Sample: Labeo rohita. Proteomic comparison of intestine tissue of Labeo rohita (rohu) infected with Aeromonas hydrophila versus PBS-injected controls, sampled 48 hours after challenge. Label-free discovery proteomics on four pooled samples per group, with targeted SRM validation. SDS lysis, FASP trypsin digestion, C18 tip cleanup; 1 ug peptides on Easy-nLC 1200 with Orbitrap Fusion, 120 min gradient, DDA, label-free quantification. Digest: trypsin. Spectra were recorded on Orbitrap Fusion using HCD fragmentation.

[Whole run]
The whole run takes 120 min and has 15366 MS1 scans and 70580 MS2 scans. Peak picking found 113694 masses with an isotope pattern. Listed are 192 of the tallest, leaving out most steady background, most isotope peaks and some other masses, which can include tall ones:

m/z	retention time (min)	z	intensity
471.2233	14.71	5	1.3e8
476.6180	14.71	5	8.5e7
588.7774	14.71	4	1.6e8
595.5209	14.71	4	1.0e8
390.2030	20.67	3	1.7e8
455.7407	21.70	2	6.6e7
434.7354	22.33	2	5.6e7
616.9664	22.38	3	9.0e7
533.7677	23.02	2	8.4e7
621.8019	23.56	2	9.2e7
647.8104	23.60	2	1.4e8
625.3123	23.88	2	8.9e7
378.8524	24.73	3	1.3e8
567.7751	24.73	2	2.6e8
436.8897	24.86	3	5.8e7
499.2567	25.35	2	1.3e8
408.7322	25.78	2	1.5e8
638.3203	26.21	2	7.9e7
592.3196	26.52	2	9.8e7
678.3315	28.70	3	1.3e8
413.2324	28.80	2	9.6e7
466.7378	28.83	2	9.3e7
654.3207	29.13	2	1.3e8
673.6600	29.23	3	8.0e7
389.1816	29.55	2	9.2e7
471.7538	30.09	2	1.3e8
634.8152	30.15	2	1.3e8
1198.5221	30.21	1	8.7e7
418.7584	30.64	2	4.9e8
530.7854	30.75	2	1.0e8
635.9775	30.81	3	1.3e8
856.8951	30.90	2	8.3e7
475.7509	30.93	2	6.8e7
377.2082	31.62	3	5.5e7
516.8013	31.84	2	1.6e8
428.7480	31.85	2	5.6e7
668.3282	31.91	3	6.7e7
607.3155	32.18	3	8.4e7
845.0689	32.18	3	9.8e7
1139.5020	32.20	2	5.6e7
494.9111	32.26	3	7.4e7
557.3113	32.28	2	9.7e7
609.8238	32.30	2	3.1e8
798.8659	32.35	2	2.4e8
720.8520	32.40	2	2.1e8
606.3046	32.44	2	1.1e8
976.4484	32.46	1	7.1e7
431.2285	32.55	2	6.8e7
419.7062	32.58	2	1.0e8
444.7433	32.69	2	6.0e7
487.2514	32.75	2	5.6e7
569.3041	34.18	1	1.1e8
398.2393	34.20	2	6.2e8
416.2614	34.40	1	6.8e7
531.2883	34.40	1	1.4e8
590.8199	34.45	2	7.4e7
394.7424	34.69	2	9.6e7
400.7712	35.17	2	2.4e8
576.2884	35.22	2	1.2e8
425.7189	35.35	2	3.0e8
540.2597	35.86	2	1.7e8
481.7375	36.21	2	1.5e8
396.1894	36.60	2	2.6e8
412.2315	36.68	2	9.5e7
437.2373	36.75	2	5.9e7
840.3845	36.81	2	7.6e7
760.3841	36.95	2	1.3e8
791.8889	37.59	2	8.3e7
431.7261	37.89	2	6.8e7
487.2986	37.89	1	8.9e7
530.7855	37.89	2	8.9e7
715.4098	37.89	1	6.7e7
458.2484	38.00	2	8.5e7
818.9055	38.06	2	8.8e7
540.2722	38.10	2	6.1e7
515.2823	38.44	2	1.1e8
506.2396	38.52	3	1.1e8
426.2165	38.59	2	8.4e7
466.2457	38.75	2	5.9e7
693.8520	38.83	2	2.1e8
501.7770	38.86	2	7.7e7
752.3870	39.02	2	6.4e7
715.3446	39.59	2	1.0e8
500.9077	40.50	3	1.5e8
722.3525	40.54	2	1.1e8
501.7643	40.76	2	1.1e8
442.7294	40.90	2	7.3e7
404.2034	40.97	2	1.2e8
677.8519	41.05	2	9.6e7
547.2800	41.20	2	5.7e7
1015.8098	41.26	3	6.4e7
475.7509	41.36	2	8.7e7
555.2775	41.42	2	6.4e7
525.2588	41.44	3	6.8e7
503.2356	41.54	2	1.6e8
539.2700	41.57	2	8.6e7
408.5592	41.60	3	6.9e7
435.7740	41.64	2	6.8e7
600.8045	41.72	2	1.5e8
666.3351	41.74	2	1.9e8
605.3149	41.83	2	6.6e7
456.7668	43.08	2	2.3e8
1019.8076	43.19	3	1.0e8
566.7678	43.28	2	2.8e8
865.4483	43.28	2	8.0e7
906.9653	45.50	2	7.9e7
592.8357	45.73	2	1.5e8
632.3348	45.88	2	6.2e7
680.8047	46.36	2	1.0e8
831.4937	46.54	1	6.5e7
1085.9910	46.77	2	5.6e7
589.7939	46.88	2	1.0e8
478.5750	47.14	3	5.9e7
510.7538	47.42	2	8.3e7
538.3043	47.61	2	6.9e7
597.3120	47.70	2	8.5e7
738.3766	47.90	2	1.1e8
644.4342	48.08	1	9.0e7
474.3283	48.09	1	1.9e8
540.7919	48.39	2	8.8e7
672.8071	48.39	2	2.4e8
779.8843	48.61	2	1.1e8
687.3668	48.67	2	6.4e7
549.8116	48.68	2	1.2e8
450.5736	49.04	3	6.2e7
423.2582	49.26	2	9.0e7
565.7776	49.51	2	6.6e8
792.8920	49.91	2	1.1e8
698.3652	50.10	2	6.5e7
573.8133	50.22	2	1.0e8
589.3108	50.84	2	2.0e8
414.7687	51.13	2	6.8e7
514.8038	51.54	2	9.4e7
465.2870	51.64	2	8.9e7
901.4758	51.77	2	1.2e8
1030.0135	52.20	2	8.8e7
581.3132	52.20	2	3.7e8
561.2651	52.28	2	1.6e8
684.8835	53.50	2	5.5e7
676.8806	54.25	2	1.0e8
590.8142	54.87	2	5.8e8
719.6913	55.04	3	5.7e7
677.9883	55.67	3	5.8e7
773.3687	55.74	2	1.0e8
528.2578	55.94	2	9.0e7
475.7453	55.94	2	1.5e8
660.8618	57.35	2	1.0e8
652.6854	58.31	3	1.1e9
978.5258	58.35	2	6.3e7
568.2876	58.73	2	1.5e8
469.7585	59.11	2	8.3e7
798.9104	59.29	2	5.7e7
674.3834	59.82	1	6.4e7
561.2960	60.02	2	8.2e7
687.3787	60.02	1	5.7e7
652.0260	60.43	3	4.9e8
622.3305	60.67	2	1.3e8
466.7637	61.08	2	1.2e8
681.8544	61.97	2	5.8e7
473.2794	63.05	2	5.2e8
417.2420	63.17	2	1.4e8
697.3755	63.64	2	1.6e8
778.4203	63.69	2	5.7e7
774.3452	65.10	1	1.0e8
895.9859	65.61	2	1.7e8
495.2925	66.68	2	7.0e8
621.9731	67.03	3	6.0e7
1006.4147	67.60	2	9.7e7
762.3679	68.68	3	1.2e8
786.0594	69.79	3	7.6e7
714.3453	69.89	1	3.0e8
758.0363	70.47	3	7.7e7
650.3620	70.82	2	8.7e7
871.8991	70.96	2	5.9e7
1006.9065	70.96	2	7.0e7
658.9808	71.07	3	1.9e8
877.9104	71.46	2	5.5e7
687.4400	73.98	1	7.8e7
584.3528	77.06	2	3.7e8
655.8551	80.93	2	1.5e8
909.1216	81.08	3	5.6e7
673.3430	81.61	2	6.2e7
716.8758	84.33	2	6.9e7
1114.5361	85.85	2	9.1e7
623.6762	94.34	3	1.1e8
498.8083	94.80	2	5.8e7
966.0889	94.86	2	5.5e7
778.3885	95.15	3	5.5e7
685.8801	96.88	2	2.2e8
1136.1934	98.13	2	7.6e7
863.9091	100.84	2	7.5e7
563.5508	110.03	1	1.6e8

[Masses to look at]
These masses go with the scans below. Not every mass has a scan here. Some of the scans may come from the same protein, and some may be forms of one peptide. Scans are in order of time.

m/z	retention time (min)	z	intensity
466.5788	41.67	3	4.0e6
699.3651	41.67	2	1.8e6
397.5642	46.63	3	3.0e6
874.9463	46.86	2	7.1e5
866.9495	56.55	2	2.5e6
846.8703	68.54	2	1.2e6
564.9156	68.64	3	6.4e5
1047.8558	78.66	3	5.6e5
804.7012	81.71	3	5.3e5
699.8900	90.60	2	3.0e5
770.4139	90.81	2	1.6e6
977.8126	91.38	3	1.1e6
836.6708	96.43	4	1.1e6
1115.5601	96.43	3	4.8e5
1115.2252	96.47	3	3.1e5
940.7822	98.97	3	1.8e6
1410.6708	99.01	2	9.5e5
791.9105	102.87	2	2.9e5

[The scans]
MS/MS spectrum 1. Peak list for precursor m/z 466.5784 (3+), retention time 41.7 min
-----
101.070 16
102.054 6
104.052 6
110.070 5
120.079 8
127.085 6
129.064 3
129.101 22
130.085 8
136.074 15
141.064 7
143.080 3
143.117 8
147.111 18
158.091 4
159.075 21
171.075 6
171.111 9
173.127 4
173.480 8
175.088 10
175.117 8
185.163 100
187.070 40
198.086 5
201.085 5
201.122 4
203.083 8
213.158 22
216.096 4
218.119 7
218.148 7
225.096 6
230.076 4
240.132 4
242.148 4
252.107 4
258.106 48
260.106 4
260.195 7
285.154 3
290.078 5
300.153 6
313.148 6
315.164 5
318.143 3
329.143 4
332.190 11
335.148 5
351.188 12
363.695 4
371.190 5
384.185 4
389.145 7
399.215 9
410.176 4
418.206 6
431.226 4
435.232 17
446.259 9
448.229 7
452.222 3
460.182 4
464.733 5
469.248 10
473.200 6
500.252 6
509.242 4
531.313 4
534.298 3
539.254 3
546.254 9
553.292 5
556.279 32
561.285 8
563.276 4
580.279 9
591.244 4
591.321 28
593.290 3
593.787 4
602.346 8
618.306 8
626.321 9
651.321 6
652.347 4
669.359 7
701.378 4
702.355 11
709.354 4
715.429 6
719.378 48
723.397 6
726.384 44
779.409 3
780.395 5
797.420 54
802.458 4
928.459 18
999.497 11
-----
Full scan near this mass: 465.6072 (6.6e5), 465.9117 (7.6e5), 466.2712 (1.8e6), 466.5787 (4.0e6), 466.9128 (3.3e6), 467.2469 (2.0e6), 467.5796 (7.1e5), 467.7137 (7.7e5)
Marked peaks:
  185.163 a2
  797.420 y8
  258.106 int. GEA
  726.384 y7
  187.070 int. GE
  556.279 y5
  129.101 y1-H2O
  213.158 b2
  159.075 int. GE-CO
  147.111 y1
  928.459 y9
  101.070 int. AG-CO
  332.190 y3
  999.497 y10
  469.248 y4
  175.088 int. AM-CO
  399.215 y8^2
  171.111 int. LG
  203.083 int. AM
  130.085 y1-NH3
  143.117 int. LG-CO
  669.359 y6
  218.148 y2
  389.145 int. GEAM
  225.096 int. SH
  102.054 imm(E)
  300.153 int. LGE
  104.052 imm(M)
  500.252 y10^2
  464.733 y9^2
  201.085 int. EA
  110.070 imm(H)
  780.395 y8-NH3
  371.190 int. LGEA
  315.164 y3-NH3
  410.176 int. SHNA
  242.148 int. AGI
  201.122 y2-NH3
  363.695 y7^2
  709.354 y7-NH3
  260.106 int. MAG
  252.107 int. HN
  539.254 y5-NH3
  129.064 int. AG
  452.222 y4-NH3
  779.409 y8-H2O
Candidates: {"VLGEAMAGISHNAK": "99%"}
Source protein: Talin-1 isoform X1 (ROHU_010429, A0A498LW71)

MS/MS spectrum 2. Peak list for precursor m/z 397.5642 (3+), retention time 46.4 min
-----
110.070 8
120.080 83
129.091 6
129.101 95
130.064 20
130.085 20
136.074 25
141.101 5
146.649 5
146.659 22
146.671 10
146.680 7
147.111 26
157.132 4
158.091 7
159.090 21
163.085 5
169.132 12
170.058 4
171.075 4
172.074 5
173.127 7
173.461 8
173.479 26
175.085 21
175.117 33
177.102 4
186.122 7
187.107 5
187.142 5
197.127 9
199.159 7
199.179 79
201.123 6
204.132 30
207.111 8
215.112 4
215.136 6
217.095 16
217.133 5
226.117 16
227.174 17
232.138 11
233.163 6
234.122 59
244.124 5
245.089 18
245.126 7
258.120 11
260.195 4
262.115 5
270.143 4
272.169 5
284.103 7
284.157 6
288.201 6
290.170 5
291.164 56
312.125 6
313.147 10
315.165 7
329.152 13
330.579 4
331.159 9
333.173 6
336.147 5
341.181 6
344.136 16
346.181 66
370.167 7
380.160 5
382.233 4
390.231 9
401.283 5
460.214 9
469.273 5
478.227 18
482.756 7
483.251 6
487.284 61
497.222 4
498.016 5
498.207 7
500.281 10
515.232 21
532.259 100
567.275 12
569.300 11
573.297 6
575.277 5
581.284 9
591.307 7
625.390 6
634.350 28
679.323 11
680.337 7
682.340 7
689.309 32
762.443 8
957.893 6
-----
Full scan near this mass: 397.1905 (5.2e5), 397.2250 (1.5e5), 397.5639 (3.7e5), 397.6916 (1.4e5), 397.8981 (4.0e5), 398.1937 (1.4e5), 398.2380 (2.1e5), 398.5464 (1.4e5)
Marked peaks:
  129.101 y1-H2O
  120.080 imm(F)
  199.179 a2
  487.284 y5
  291.164 y3
  204.132 y2
  634.350 y6
  147.111 y1
  130.085 y1-NH3
  478.227 int. SDKF
  227.174 b2
  313.147 int. SDK-H2O
  390.231 y4
  331.159 int. SDK
  762.443 y7
  186.122 y2-H2O
  482.756 y9^2
  284.157 int. PVS
  341.181 int. PVSG
  187.107 y2-NH3
  469.273 y5-H2O
Candidates: {"LLSDKFPVSGK": "99%"}
Source protein: Talin-1 isoform X1 (ROHU_010429, A0A498LW71)

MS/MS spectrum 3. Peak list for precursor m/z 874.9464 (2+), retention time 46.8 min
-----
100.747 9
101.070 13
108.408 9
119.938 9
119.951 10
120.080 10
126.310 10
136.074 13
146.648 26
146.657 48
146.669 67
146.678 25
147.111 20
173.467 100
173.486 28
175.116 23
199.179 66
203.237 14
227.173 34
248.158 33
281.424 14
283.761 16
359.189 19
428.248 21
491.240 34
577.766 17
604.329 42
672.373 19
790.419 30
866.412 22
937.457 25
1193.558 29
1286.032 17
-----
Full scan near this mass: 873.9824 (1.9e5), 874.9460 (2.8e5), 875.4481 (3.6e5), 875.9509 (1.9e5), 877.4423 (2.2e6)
Marked peaks:
  199.179 a2
  604.329 y5
  491.240 y4
  227.173 b2
  248.158 y2
  790.419 y7
  1193.558 y10
  937.457 y8
  428.248 b4
  147.111 y1
  359.189 y3-NH3
  101.070 imm(Q)
Candidates: {"ILNSQQQM(ox)SVLDQTK": "99%"}
Source protein: Talin-1 isoform X1 (ROHU_010429, A0A498LW71)

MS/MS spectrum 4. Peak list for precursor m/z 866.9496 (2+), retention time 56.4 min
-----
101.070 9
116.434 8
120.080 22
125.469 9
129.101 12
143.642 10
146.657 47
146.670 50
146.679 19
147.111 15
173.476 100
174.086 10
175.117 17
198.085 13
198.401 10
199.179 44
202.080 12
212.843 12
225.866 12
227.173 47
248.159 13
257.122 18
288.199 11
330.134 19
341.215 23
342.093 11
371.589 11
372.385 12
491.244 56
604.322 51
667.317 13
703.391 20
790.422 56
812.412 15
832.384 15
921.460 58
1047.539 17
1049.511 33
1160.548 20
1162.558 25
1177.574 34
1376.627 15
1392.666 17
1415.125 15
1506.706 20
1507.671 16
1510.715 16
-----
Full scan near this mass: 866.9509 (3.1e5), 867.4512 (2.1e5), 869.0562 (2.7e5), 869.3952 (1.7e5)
Relative to scan 3, the neutral mass is about 15.99 Da lighter. Recurring here: scan 3's b2, y1, y2, y4, y5 and y7. Moved by the same mass: that scan's y8 to 921.460, y10 to 1177.574.
Marked peaks:
  921.460 y8
  491.244 y4
  790.422 y7
  604.322 y5
  227.173 b2
  199.179 a2
  1177.574 y10
  1049.511 y9
  341.215 b3
  1506.706 y13
  703.391 y6
  1160.548 y10-NH3
  330.134 int. NSQ
  257.122 int. QQ
  1392.666 y12
  147.111 y1
  812.412 b7
  248.159 y2
  202.080 int. NS
  129.101 y1-H2O
  174.086 int. NS-CO
  101.070 imm(Q)
Candidates: {"ILNSQQQMSVLDQTK": "99%"}
Source protein: Talin-1 isoform X1 (ROHU_010429, A0A498LW71)

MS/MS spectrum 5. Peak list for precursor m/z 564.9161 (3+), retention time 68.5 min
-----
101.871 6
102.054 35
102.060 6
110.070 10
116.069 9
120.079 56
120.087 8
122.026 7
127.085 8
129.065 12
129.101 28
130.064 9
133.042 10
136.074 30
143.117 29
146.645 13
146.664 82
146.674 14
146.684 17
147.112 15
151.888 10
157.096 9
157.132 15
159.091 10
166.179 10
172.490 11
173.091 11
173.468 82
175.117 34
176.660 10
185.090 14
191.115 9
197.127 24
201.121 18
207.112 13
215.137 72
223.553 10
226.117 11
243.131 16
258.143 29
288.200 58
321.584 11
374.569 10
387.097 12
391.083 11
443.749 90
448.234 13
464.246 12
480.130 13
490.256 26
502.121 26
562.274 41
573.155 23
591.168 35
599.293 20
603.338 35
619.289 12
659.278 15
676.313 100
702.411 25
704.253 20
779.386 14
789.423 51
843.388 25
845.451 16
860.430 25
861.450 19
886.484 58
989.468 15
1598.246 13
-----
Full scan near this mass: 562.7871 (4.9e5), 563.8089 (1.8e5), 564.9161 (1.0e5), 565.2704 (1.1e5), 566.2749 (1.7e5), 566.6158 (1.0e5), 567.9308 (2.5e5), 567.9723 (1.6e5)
Marked peaks:
  676.313 y5
  288.200 y2
  562.274 y4
  591.168 b5
  102.054 a1
  175.117 y1
  502.121 b4-H2O
  860.430 y7
  573.155 b5-H2O
  704.253 b6
  989.468 y8
  659.278 y5-NH3
  448.234 y3
  387.097 b3-H2O
  133.042 imm(C(cam))
Candidates: {"EC(cam)DDAIEALNNC(cam)IR": "99%"}
Source protein: Talin-1 isoform X1 (ROHU_010429, A0A498LW71)

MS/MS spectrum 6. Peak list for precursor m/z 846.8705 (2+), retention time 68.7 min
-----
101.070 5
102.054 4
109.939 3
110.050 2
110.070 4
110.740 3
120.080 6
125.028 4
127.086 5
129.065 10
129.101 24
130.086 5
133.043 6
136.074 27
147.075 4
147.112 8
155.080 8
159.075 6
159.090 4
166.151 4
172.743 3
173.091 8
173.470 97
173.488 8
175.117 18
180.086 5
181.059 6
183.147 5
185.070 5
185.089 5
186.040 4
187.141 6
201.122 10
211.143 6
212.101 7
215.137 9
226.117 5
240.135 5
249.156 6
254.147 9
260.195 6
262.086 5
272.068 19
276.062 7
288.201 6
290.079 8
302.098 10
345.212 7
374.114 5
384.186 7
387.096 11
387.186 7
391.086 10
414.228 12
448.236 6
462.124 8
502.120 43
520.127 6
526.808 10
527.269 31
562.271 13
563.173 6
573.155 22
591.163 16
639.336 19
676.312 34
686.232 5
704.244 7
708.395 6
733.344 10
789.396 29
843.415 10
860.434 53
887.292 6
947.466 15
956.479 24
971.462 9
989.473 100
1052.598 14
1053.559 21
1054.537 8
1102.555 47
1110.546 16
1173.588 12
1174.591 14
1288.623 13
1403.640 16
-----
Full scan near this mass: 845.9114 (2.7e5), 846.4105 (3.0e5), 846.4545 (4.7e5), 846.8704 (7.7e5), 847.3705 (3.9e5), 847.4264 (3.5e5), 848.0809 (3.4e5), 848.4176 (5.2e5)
Same neutral mass as scan 5, in a different charge state and at about the same time. Shared peaks include that scan's b6, y1, y2, y3, y4, y5, y7 and y8.
Marked peaks:
  989.473 y8
  860.434 y7
  1102.555 y9
  502.120 b4-H2O
  676.312 y5
  789.396 y6
  573.155 b5-H2O
  272.068 b2-H2O
  175.117 y1
  591.163 b5
  1403.640 y12
  1174.591 y10 iso1
  1288.623 y11
  562.271 y4
  1173.588 y10
  387.096 b3-H2O
  843.415 y7-NH3
  391.086 int. C(cam)DD
  302.098 int. DDA
  971.462 y8-H2O
  290.079 b2
  462.124 int. C(cam)DDA
  276.062 int. C(cam)D
  704.244 b6
  520.127 b4
  448.236 y3
  133.043 imm(C(cam))
  563.173 a5
  288.201 y2
  686.232 b6-H2O
  262.086 a2
  102.054 a1
Candidates: {"EC(cam)DDAIEALNNC(cam)IR": "99%"}
Source protein: Talin-1 isoform X1 (ROHU_010429, A0A498LW71)

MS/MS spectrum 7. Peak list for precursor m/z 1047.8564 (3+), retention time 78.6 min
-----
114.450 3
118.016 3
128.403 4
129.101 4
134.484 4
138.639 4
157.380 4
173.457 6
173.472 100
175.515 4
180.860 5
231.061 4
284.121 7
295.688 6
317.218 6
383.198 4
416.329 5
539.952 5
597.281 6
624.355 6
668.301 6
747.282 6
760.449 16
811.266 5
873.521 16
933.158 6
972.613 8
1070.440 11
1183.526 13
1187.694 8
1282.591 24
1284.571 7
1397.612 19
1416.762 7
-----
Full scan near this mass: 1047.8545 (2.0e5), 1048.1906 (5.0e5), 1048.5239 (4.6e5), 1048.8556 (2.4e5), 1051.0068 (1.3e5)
Marked peaks:
  1282.591 b11
  1397.612 b12
  760.449 y8
  873.521 y9
  1183.526 b10
  1070.440 b9
  972.613 y10
  1187.694 y12
  284.121 int. DPA
  317.218 y3
  597.281 b5
  129.101 y1-H2O
Candidates: {"HSIQMAC(cam)QNLVDPAC(cam)TQSQVLSAATIVAK": "90%"}
Source protein: Talin-1 isoform X1 (ROHU_010429, A0A498LW71)

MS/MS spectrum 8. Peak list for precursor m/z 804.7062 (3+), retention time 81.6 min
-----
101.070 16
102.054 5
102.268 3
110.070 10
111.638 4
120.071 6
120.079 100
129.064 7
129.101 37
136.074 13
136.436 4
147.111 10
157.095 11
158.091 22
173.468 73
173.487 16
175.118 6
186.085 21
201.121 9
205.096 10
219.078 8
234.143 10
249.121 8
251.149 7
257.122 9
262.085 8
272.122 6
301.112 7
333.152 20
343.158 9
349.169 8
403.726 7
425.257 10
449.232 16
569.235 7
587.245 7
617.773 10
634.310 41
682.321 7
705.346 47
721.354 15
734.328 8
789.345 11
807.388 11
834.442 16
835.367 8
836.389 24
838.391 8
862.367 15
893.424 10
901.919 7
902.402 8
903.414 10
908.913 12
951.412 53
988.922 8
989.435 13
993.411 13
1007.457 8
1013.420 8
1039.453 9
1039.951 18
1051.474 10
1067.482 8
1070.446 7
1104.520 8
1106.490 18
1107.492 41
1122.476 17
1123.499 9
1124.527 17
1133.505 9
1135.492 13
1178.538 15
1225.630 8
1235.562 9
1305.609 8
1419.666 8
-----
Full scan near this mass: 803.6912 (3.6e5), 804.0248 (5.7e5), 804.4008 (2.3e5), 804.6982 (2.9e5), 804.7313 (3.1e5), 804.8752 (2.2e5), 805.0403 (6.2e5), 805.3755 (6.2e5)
Marked peaks:
  120.079 imm(F)
  951.412 y9
  705.346 y7
  634.310 y6
  1107.492 y11
  129.101 y1-H2O
  836.389 y8
  158.091 int. GQ-CO
  186.085 int. GQ
  333.152 b3
  1106.490 b9
  449.232 y4
  101.070 imm(Q)
  1178.538 y12
  993.411 b8
  157.095 int. GV
  205.096 b2
  110.070 imm(H)
  617.773 b10^2
  234.143 y2
  147.111 y1
  343.158 int. AGVD
  257.122 int. QAG
  1133.505 b21^2
  1104.520 y20^2
  1305.609 b11
  1419.666 y14
  301.112 int. GQD
  129.064 int. AG
  272.122 int. GVD
Candidates: {"FGQDFNHFLQAGVDMAGQSQSK": "99%"}
Source protein: Talin-1 isoform X1 (ROHU_010429, A0A498LW71)

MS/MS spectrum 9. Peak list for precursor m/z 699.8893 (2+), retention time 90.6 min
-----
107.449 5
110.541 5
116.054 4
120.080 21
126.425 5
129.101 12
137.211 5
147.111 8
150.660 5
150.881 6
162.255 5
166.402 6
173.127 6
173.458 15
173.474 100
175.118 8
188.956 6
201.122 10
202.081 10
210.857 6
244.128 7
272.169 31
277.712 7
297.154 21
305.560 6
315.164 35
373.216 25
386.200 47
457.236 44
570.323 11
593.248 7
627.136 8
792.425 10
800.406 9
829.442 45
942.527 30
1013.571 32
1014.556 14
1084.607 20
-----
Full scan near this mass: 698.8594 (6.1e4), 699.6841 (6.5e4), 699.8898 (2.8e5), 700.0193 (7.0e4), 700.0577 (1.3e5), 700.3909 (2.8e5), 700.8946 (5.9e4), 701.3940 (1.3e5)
Marked peaks:
  386.200 b4
  829.442 y7
  457.236 b5
  315.164 b3
  1013.571 y9
  272.169 y2
  942.527 y8
  373.216 y3
  297.154 b3-H2O
  1084.607 y10
  570.323 b6
  201.122 int. SL
  202.081 b2
  175.118 y1
  173.127 int. SL-CO
Candidates: {"(carb)-ASLAAISQQLTPR": "90%"}
Source protein: Talin-1 isoform X1 (ROHU_010429, A0A498LW71)

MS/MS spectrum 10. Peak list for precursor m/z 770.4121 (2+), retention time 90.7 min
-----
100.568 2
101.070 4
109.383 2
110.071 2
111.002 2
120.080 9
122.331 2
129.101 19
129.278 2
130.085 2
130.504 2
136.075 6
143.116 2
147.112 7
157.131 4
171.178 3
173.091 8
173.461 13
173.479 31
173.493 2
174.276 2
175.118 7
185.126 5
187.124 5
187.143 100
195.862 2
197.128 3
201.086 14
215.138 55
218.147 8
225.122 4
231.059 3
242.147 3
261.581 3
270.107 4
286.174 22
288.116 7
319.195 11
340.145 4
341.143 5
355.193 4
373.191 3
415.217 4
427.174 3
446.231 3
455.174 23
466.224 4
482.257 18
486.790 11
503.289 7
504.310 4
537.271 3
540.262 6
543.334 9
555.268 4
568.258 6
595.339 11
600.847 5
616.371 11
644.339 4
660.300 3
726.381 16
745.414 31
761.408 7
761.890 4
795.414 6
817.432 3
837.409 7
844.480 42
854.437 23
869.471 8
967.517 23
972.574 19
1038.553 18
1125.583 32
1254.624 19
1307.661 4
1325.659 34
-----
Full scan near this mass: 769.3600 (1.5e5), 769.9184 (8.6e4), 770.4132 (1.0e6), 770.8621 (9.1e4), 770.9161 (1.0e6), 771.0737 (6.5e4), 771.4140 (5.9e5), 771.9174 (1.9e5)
Marked peaks:
  187.143 a2
  215.138 b2
  1325.659 y12
  1125.583 y10
  854.437 y7
  967.517 y8
  286.174 b3
  129.101 y1-H2O
  1254.624 y11
  482.257 y4
  1038.553 y9
  726.381 y6
  201.086 int. AE
  319.195 y3
  595.339 y5
  173.091 int. TA
  218.147 y2
  288.116 int. AES
  837.409 y7-NH3
  147.112 y1
  136.075 imm(Y)
  185.126 int. LA
  1307.661 y12-H2O
  270.107 int. AES-H2O
  415.217 b4
  761.890 parent-NH3^2
  157.131 int. LA-CO
  101.070 imm(Q)
  555.268 b6-H2O
  197.128 b2-H2O
  242.147 int. LQ
  130.085 y1-NH3
Candidates: {"TLAESALQMLYTAK": "99%"}
Source protein: Talin-1 isoform X1 (ROHU_010429, A0A498LW71)

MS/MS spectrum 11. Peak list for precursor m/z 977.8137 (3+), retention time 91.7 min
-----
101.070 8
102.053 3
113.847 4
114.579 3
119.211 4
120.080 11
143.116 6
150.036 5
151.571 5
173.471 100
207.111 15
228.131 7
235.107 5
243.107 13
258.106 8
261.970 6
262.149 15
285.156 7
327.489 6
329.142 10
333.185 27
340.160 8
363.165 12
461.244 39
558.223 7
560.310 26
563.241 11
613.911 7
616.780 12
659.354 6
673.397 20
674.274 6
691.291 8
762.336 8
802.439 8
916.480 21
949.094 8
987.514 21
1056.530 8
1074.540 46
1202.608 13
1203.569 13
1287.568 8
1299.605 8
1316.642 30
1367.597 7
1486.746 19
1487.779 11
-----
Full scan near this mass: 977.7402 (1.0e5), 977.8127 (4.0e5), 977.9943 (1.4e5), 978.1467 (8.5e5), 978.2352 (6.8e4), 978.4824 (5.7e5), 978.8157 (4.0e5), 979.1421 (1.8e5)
Marked peaks:
  1074.540 y10
  461.244 y4
  1316.642 y12
  333.185 y3
  560.310 y5
  916.480 y8
  987.514 y9
  673.397 y6
  1486.746 y14
  207.111 a2
  262.149 y2
  1202.608 y11
  243.107 int. NQ
  363.165 b3
  120.080 imm(F)
  563.241 b5
  329.142 int. QEA
  1299.605 y12-NH3
  258.106 int. QE
  101.070 imm(Q)
  802.439 y7
  691.291 b6
  762.336 b7
  1056.530 y10-H2O
  228.131 int. NL
  674.274 b6-NH3
  235.107 b2
  102.053 imm(E)
Candidates: {"SFQEAQANLNEAAAGLNQSANELVQASR": "99%"}
Source protein: Talin-1 isoform X1 (ROHU_010429, A0A498LW71)

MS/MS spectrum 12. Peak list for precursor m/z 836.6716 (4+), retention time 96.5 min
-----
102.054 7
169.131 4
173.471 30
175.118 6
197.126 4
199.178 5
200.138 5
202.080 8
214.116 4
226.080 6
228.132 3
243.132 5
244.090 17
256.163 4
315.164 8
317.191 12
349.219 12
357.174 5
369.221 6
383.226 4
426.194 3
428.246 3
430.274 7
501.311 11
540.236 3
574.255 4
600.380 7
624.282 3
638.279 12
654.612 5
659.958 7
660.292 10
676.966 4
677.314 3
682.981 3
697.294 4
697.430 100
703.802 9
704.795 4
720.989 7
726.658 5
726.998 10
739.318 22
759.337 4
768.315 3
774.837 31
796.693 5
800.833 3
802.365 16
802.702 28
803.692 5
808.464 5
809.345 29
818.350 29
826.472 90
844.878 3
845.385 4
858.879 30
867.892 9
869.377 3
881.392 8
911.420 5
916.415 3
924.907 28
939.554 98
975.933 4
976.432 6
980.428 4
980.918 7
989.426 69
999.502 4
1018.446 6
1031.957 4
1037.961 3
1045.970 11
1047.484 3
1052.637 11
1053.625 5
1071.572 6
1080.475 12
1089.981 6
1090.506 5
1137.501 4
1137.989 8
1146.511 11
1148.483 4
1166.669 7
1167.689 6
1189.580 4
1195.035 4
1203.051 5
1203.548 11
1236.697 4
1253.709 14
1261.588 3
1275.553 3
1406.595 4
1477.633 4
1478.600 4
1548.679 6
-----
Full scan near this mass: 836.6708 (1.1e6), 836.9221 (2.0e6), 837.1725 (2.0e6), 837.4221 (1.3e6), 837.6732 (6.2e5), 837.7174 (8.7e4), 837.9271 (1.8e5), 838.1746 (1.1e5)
Marked peaks:
  697.430 y7
  939.554 y9
  826.472 y8
  989.426 b18^2
  774.837 b14^2
  858.879 b16-H2O^2
  809.345 b15-H2O^2
  818.350 b15^2
  802.702 b22^3 iso1
  924.907 b17^2
  739.318 b13^2
  244.090 int. NE
  802.365 b22^3
  1253.709 y12
  317.191 y3
  349.219 y7^2
  638.279 b11^2
  1080.475 b20-H2O^2
  1045.970 b19^2
  1203.548 b22^2 iso1
  501.311 y5
  1146.511 b21^2
  1052.637 y10
  660.292 b18^3 iso1
  726.998 b20^3 iso1
  703.802 b12^2
  867.892 b16^2
  881.392 b8
  202.080 int. SN
  315.164 int. ISN
  1137.989 b21-NH3^2
  102.054 imm(E)
  600.380 y6
  659.958 b18^3
  980.918 b18-NH3^2
  430.274 y4
  1166.669 y11
  226.080 int. NE-H2O
  175.118 y1
  1548.679 b14
  1018.446 b9
  200.138 int. NL-CO
  726.658 b20^3
  243.132 int. EI
  808.464 y8-H2O
  357.174 int. NEI
  1203.051 b22^2
  1137.501 b21-H2O^2
  197.126 int. PV
  980.428 b18-H2O^2
  574.255 b10^2
  256.163 int. AIA
  1477.633 b13
  214.116 int. VN
  1236.697 y12-NH3
  169.131 int. PV-CO
  1406.595 b12
  768.315 b7
  1275.553 b11
  228.132 int. NL
  428.246 int. ISNL
Candidates: {"DDISHEALHEQMAASVNEISNLIEPVAIAAR": "99%"}
Source protein: Talin-1 isoform X1 (ROHU_010429, A0A498LW71)

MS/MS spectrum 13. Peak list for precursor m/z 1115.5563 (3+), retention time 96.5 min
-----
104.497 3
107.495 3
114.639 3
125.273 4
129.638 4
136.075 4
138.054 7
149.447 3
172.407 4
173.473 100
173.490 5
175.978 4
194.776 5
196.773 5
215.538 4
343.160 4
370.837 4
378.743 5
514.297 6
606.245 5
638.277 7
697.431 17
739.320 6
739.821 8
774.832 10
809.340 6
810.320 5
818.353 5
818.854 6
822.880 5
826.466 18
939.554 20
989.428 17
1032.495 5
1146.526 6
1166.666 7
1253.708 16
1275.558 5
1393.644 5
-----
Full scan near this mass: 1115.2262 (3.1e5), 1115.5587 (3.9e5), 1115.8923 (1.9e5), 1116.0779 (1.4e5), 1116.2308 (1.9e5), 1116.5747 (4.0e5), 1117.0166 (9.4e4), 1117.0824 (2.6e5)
Marked peaks:
  939.554 y9
  826.466 y8
  697.431 y7
  989.428 b18^2
  1253.708 y12
  774.832 b14^2
  739.821 b13^2 iso1
  1166.666 y11
  638.277 b11^2
  739.320 b13^2
  809.340 b15-H2O^2
  818.854 b15^2 iso1
  1146.526 b21^2
  1275.558 b11
  818.353 b15^2
  343.160 int. VNE
Candidates: {"DDISHEALHEQMAASVNEISNLIEPVAIAAR with an M+1 precursor": "85%"}
Source protein: Talin-1 isoform X1 (ROHU_010429, A0A498LW71)

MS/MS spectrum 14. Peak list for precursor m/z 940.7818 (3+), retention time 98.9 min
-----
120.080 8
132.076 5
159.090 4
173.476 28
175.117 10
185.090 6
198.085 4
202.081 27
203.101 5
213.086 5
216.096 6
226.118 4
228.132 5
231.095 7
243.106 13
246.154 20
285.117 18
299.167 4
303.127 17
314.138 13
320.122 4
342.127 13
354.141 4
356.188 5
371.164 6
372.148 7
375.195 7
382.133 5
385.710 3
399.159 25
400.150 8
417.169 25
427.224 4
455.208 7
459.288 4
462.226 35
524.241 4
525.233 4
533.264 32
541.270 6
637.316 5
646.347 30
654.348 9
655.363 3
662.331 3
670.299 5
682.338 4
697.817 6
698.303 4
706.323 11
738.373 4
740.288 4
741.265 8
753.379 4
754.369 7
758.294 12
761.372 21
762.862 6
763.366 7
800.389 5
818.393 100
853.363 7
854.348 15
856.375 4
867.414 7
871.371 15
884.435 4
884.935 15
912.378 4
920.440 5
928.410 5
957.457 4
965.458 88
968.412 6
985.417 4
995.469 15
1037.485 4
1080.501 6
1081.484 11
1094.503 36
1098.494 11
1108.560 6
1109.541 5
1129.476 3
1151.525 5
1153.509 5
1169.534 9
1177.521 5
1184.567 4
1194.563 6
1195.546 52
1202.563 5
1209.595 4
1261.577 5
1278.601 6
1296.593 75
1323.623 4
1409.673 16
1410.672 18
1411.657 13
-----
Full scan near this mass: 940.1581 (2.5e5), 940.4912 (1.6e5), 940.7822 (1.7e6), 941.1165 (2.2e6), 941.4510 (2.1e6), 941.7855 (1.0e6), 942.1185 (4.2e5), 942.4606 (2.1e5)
Marked peaks:
  818.393 y8
  965.458 y9
  1296.593 y12
  1195.546 y11
  1094.503 y10
  462.226 y4
  533.264 y5
  646.347 y6
  202.081 b2
  399.159 b4-H2O
  417.169 b4
  761.372 y7
  246.154 y2
  1410.672 y13 iso1
  285.117 b3-H2O
  303.127 b3
  1409.673 y13
  871.371 b8
  854.348 b8-NH3
  243.106 int. NQ
  342.127 int. PDE
  758.294 b7
  1098.494 b11
  175.117 y1
  1169.534 b12
  120.080 imm(F)
  741.265 b7-NH3
  231.095 int. TE
  375.195 y3
  853.363 b8-H2O
  455.208 int. PDEL
  185.090 int. PD-CO
  216.096 int. NT
  213.086 int. PD
  1202.563 y23^2
  356.188 int. NQL
  1151.525 b12-H2O
  228.132 int. LGG
  800.389 y8-H2O
  203.101 int. TT
  198.085 int. NT-H2O
  427.224 int. LANQ
  299.167 int. LAN
  985.417 b10
  320.122 int. FGD
Candidates: {"SNTNPDELGGLANQLTTEFGDLASEAR": "99%"}
Source protein: Talin-1 isoform X1 (ROHU_010429, A0A498LW71)

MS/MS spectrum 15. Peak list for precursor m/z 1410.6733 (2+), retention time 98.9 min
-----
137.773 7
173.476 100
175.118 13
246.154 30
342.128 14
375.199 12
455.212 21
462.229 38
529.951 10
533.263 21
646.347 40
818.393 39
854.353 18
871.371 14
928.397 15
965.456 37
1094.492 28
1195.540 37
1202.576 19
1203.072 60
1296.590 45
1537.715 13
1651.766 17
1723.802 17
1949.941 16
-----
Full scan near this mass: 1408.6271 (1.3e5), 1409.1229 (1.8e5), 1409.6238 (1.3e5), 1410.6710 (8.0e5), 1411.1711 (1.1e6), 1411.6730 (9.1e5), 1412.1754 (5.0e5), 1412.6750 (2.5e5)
Same neutral mass as scan 14, at another charge and at about the same time. Recurring here: scan 14's y5, y6, y8, y9, y10, y11, y12 and y23^2.
Marked peaks:
  1296.590 y12
  646.347 y6
  818.393 y8
  462.229 y4
  1195.540 y11
  965.456 y9
  246.154 y2
  1094.492 y10
  533.263 y5
  455.212 int. PDEL
  1202.576 y23^2
  854.353 b8-NH3
  1651.766 y15
  1949.941 y19
  928.397 b9
  871.371 b8
  342.128 int. PDE
  175.118 y1
  1537.715 y14
  375.199 y3
Candidates: {"SNTNPDELGGLANQLTTEFGDLASEAR": "99%"}
Source protein: Talin-1 isoform X1 (ROHU_010429, A0A498LW71)

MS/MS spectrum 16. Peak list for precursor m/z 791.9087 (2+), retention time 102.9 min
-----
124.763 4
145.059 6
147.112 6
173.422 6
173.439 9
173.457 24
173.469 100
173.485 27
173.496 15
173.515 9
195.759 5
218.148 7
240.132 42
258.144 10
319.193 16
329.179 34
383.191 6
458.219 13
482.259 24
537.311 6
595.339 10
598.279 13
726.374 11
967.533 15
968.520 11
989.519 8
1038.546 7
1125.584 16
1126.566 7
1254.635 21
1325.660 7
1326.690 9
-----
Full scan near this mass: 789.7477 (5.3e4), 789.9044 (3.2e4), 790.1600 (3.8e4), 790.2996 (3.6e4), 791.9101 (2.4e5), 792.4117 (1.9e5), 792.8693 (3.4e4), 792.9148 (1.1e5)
Compared with scan 10, the neutral mass is about 42.99 Da heavier. Recurring here: that scan's y4, y5, y6, y8, y9, y10, y11 and y12. Moved by the same mass: scan 10's b4 to 458.219.
Marked peaks:
  240.132 b2-H2O
  329.179 b3
  482.259 y4
  1254.635 y11
  319.193 y3
  1125.584 y10
  967.533 y8
  458.219 b4
  598.279 b6-H2O
  726.374 y6
  258.144 b2
  595.339 y5
  218.148 y2
  1325.660 y12
  1038.546 y9
  147.112 y1
  145.059 b1
Candidates: {"(carb)-TLAESALQMLYTAK": "90%"}
Source protein: Talin-1 isoform X1 (ROHU_010429, A0A498LW71)

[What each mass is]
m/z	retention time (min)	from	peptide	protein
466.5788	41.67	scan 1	VLGEAMAGISHNAK	Talin-1 isoform X1 (A0A498LW71)
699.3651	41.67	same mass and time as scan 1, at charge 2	VLGEAMAGISHNAK	Talin-1 isoform X1 (A0A498LW71)
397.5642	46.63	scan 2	LLSDKFPVSGK	Talin-1 isoform X1 (A0A498LW71)
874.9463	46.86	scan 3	ILNSQQQM(ox)SVLDQTK	Talin-1 isoform X1 (A0A498LW71)
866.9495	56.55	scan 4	ILNSQQQMSVLDQTK	Talin-1 isoform X1 (A0A498LW71)
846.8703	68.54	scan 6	EC(cam)DDAIEALNNC(cam)IR	Talin-1 isoform X1 (A0A498LW71)
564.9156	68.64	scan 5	EC(cam)DDAIEALNNC(cam)IR	Talin-1 isoform X1 (A0A498LW71)
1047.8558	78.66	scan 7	HSIQMAC(cam)QNLVDPAC(cam)TQSQVLSAATIVAK	Talin-1 isoform X1 (A0A498LW71)
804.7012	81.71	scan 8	FGQDFNHFLQAGVDMAGQSQSK	Talin-1 isoform X1 (A0A498LW71)
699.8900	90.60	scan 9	(carb)-ASLAAISQQLTPR	Talin-1 isoform X1 (A0A498LW71)
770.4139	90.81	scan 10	TLAESALQMLYTAK	Talin-1 isoform X1 (A0A498LW71)
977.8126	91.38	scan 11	SFQEAQANLNEAAAGLNQSANELVQASR	Talin-1 isoform X1 (A0A498LW71)
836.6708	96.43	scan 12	DDISHEALHEQMAASVNEISNLIEPVAIAAR	Talin-1 isoform X1 (A0A498LW71)
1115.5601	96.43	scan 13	DDISHEALHEQMAASVNEISNLIEPVAIAAR with an M+1 precursor	Talin-1 isoform X1 (A0A498LW71)
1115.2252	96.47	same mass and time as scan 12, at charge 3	DDISHEALHEQMAASVNEISNLIEPVAIAAR	Talin-1 isoform X1 (A0A498LW71)
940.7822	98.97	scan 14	SNTNPDELGGLANQLTTEFGDLASEAR	Talin-1 isoform X1 (A0A498LW71)
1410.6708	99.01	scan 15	SNTNPDELGGLANQLTTEFGDLASEAR	Talin-1 isoform X1 (A0A498LW71)
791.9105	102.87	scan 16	(carb)-TLAESALQMLYTAK	Talin-1 isoform X1 (A0A498LW71)

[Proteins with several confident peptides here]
- Scans 1, 2, 3, 4, 5, 6, 7, 8, 9, 10, 11, 12, 13, 14, 15 and 16: 11 peptides of Talin-1 isoform X1 (ROHU_010429, A0A498LW71). These scans cover residues 1207-1245, 1258-1279, 1359-1372, 1429-1457, 1617-1630, 1635-1678, 1709-1737 and 1831-1857 of its 2491 residues.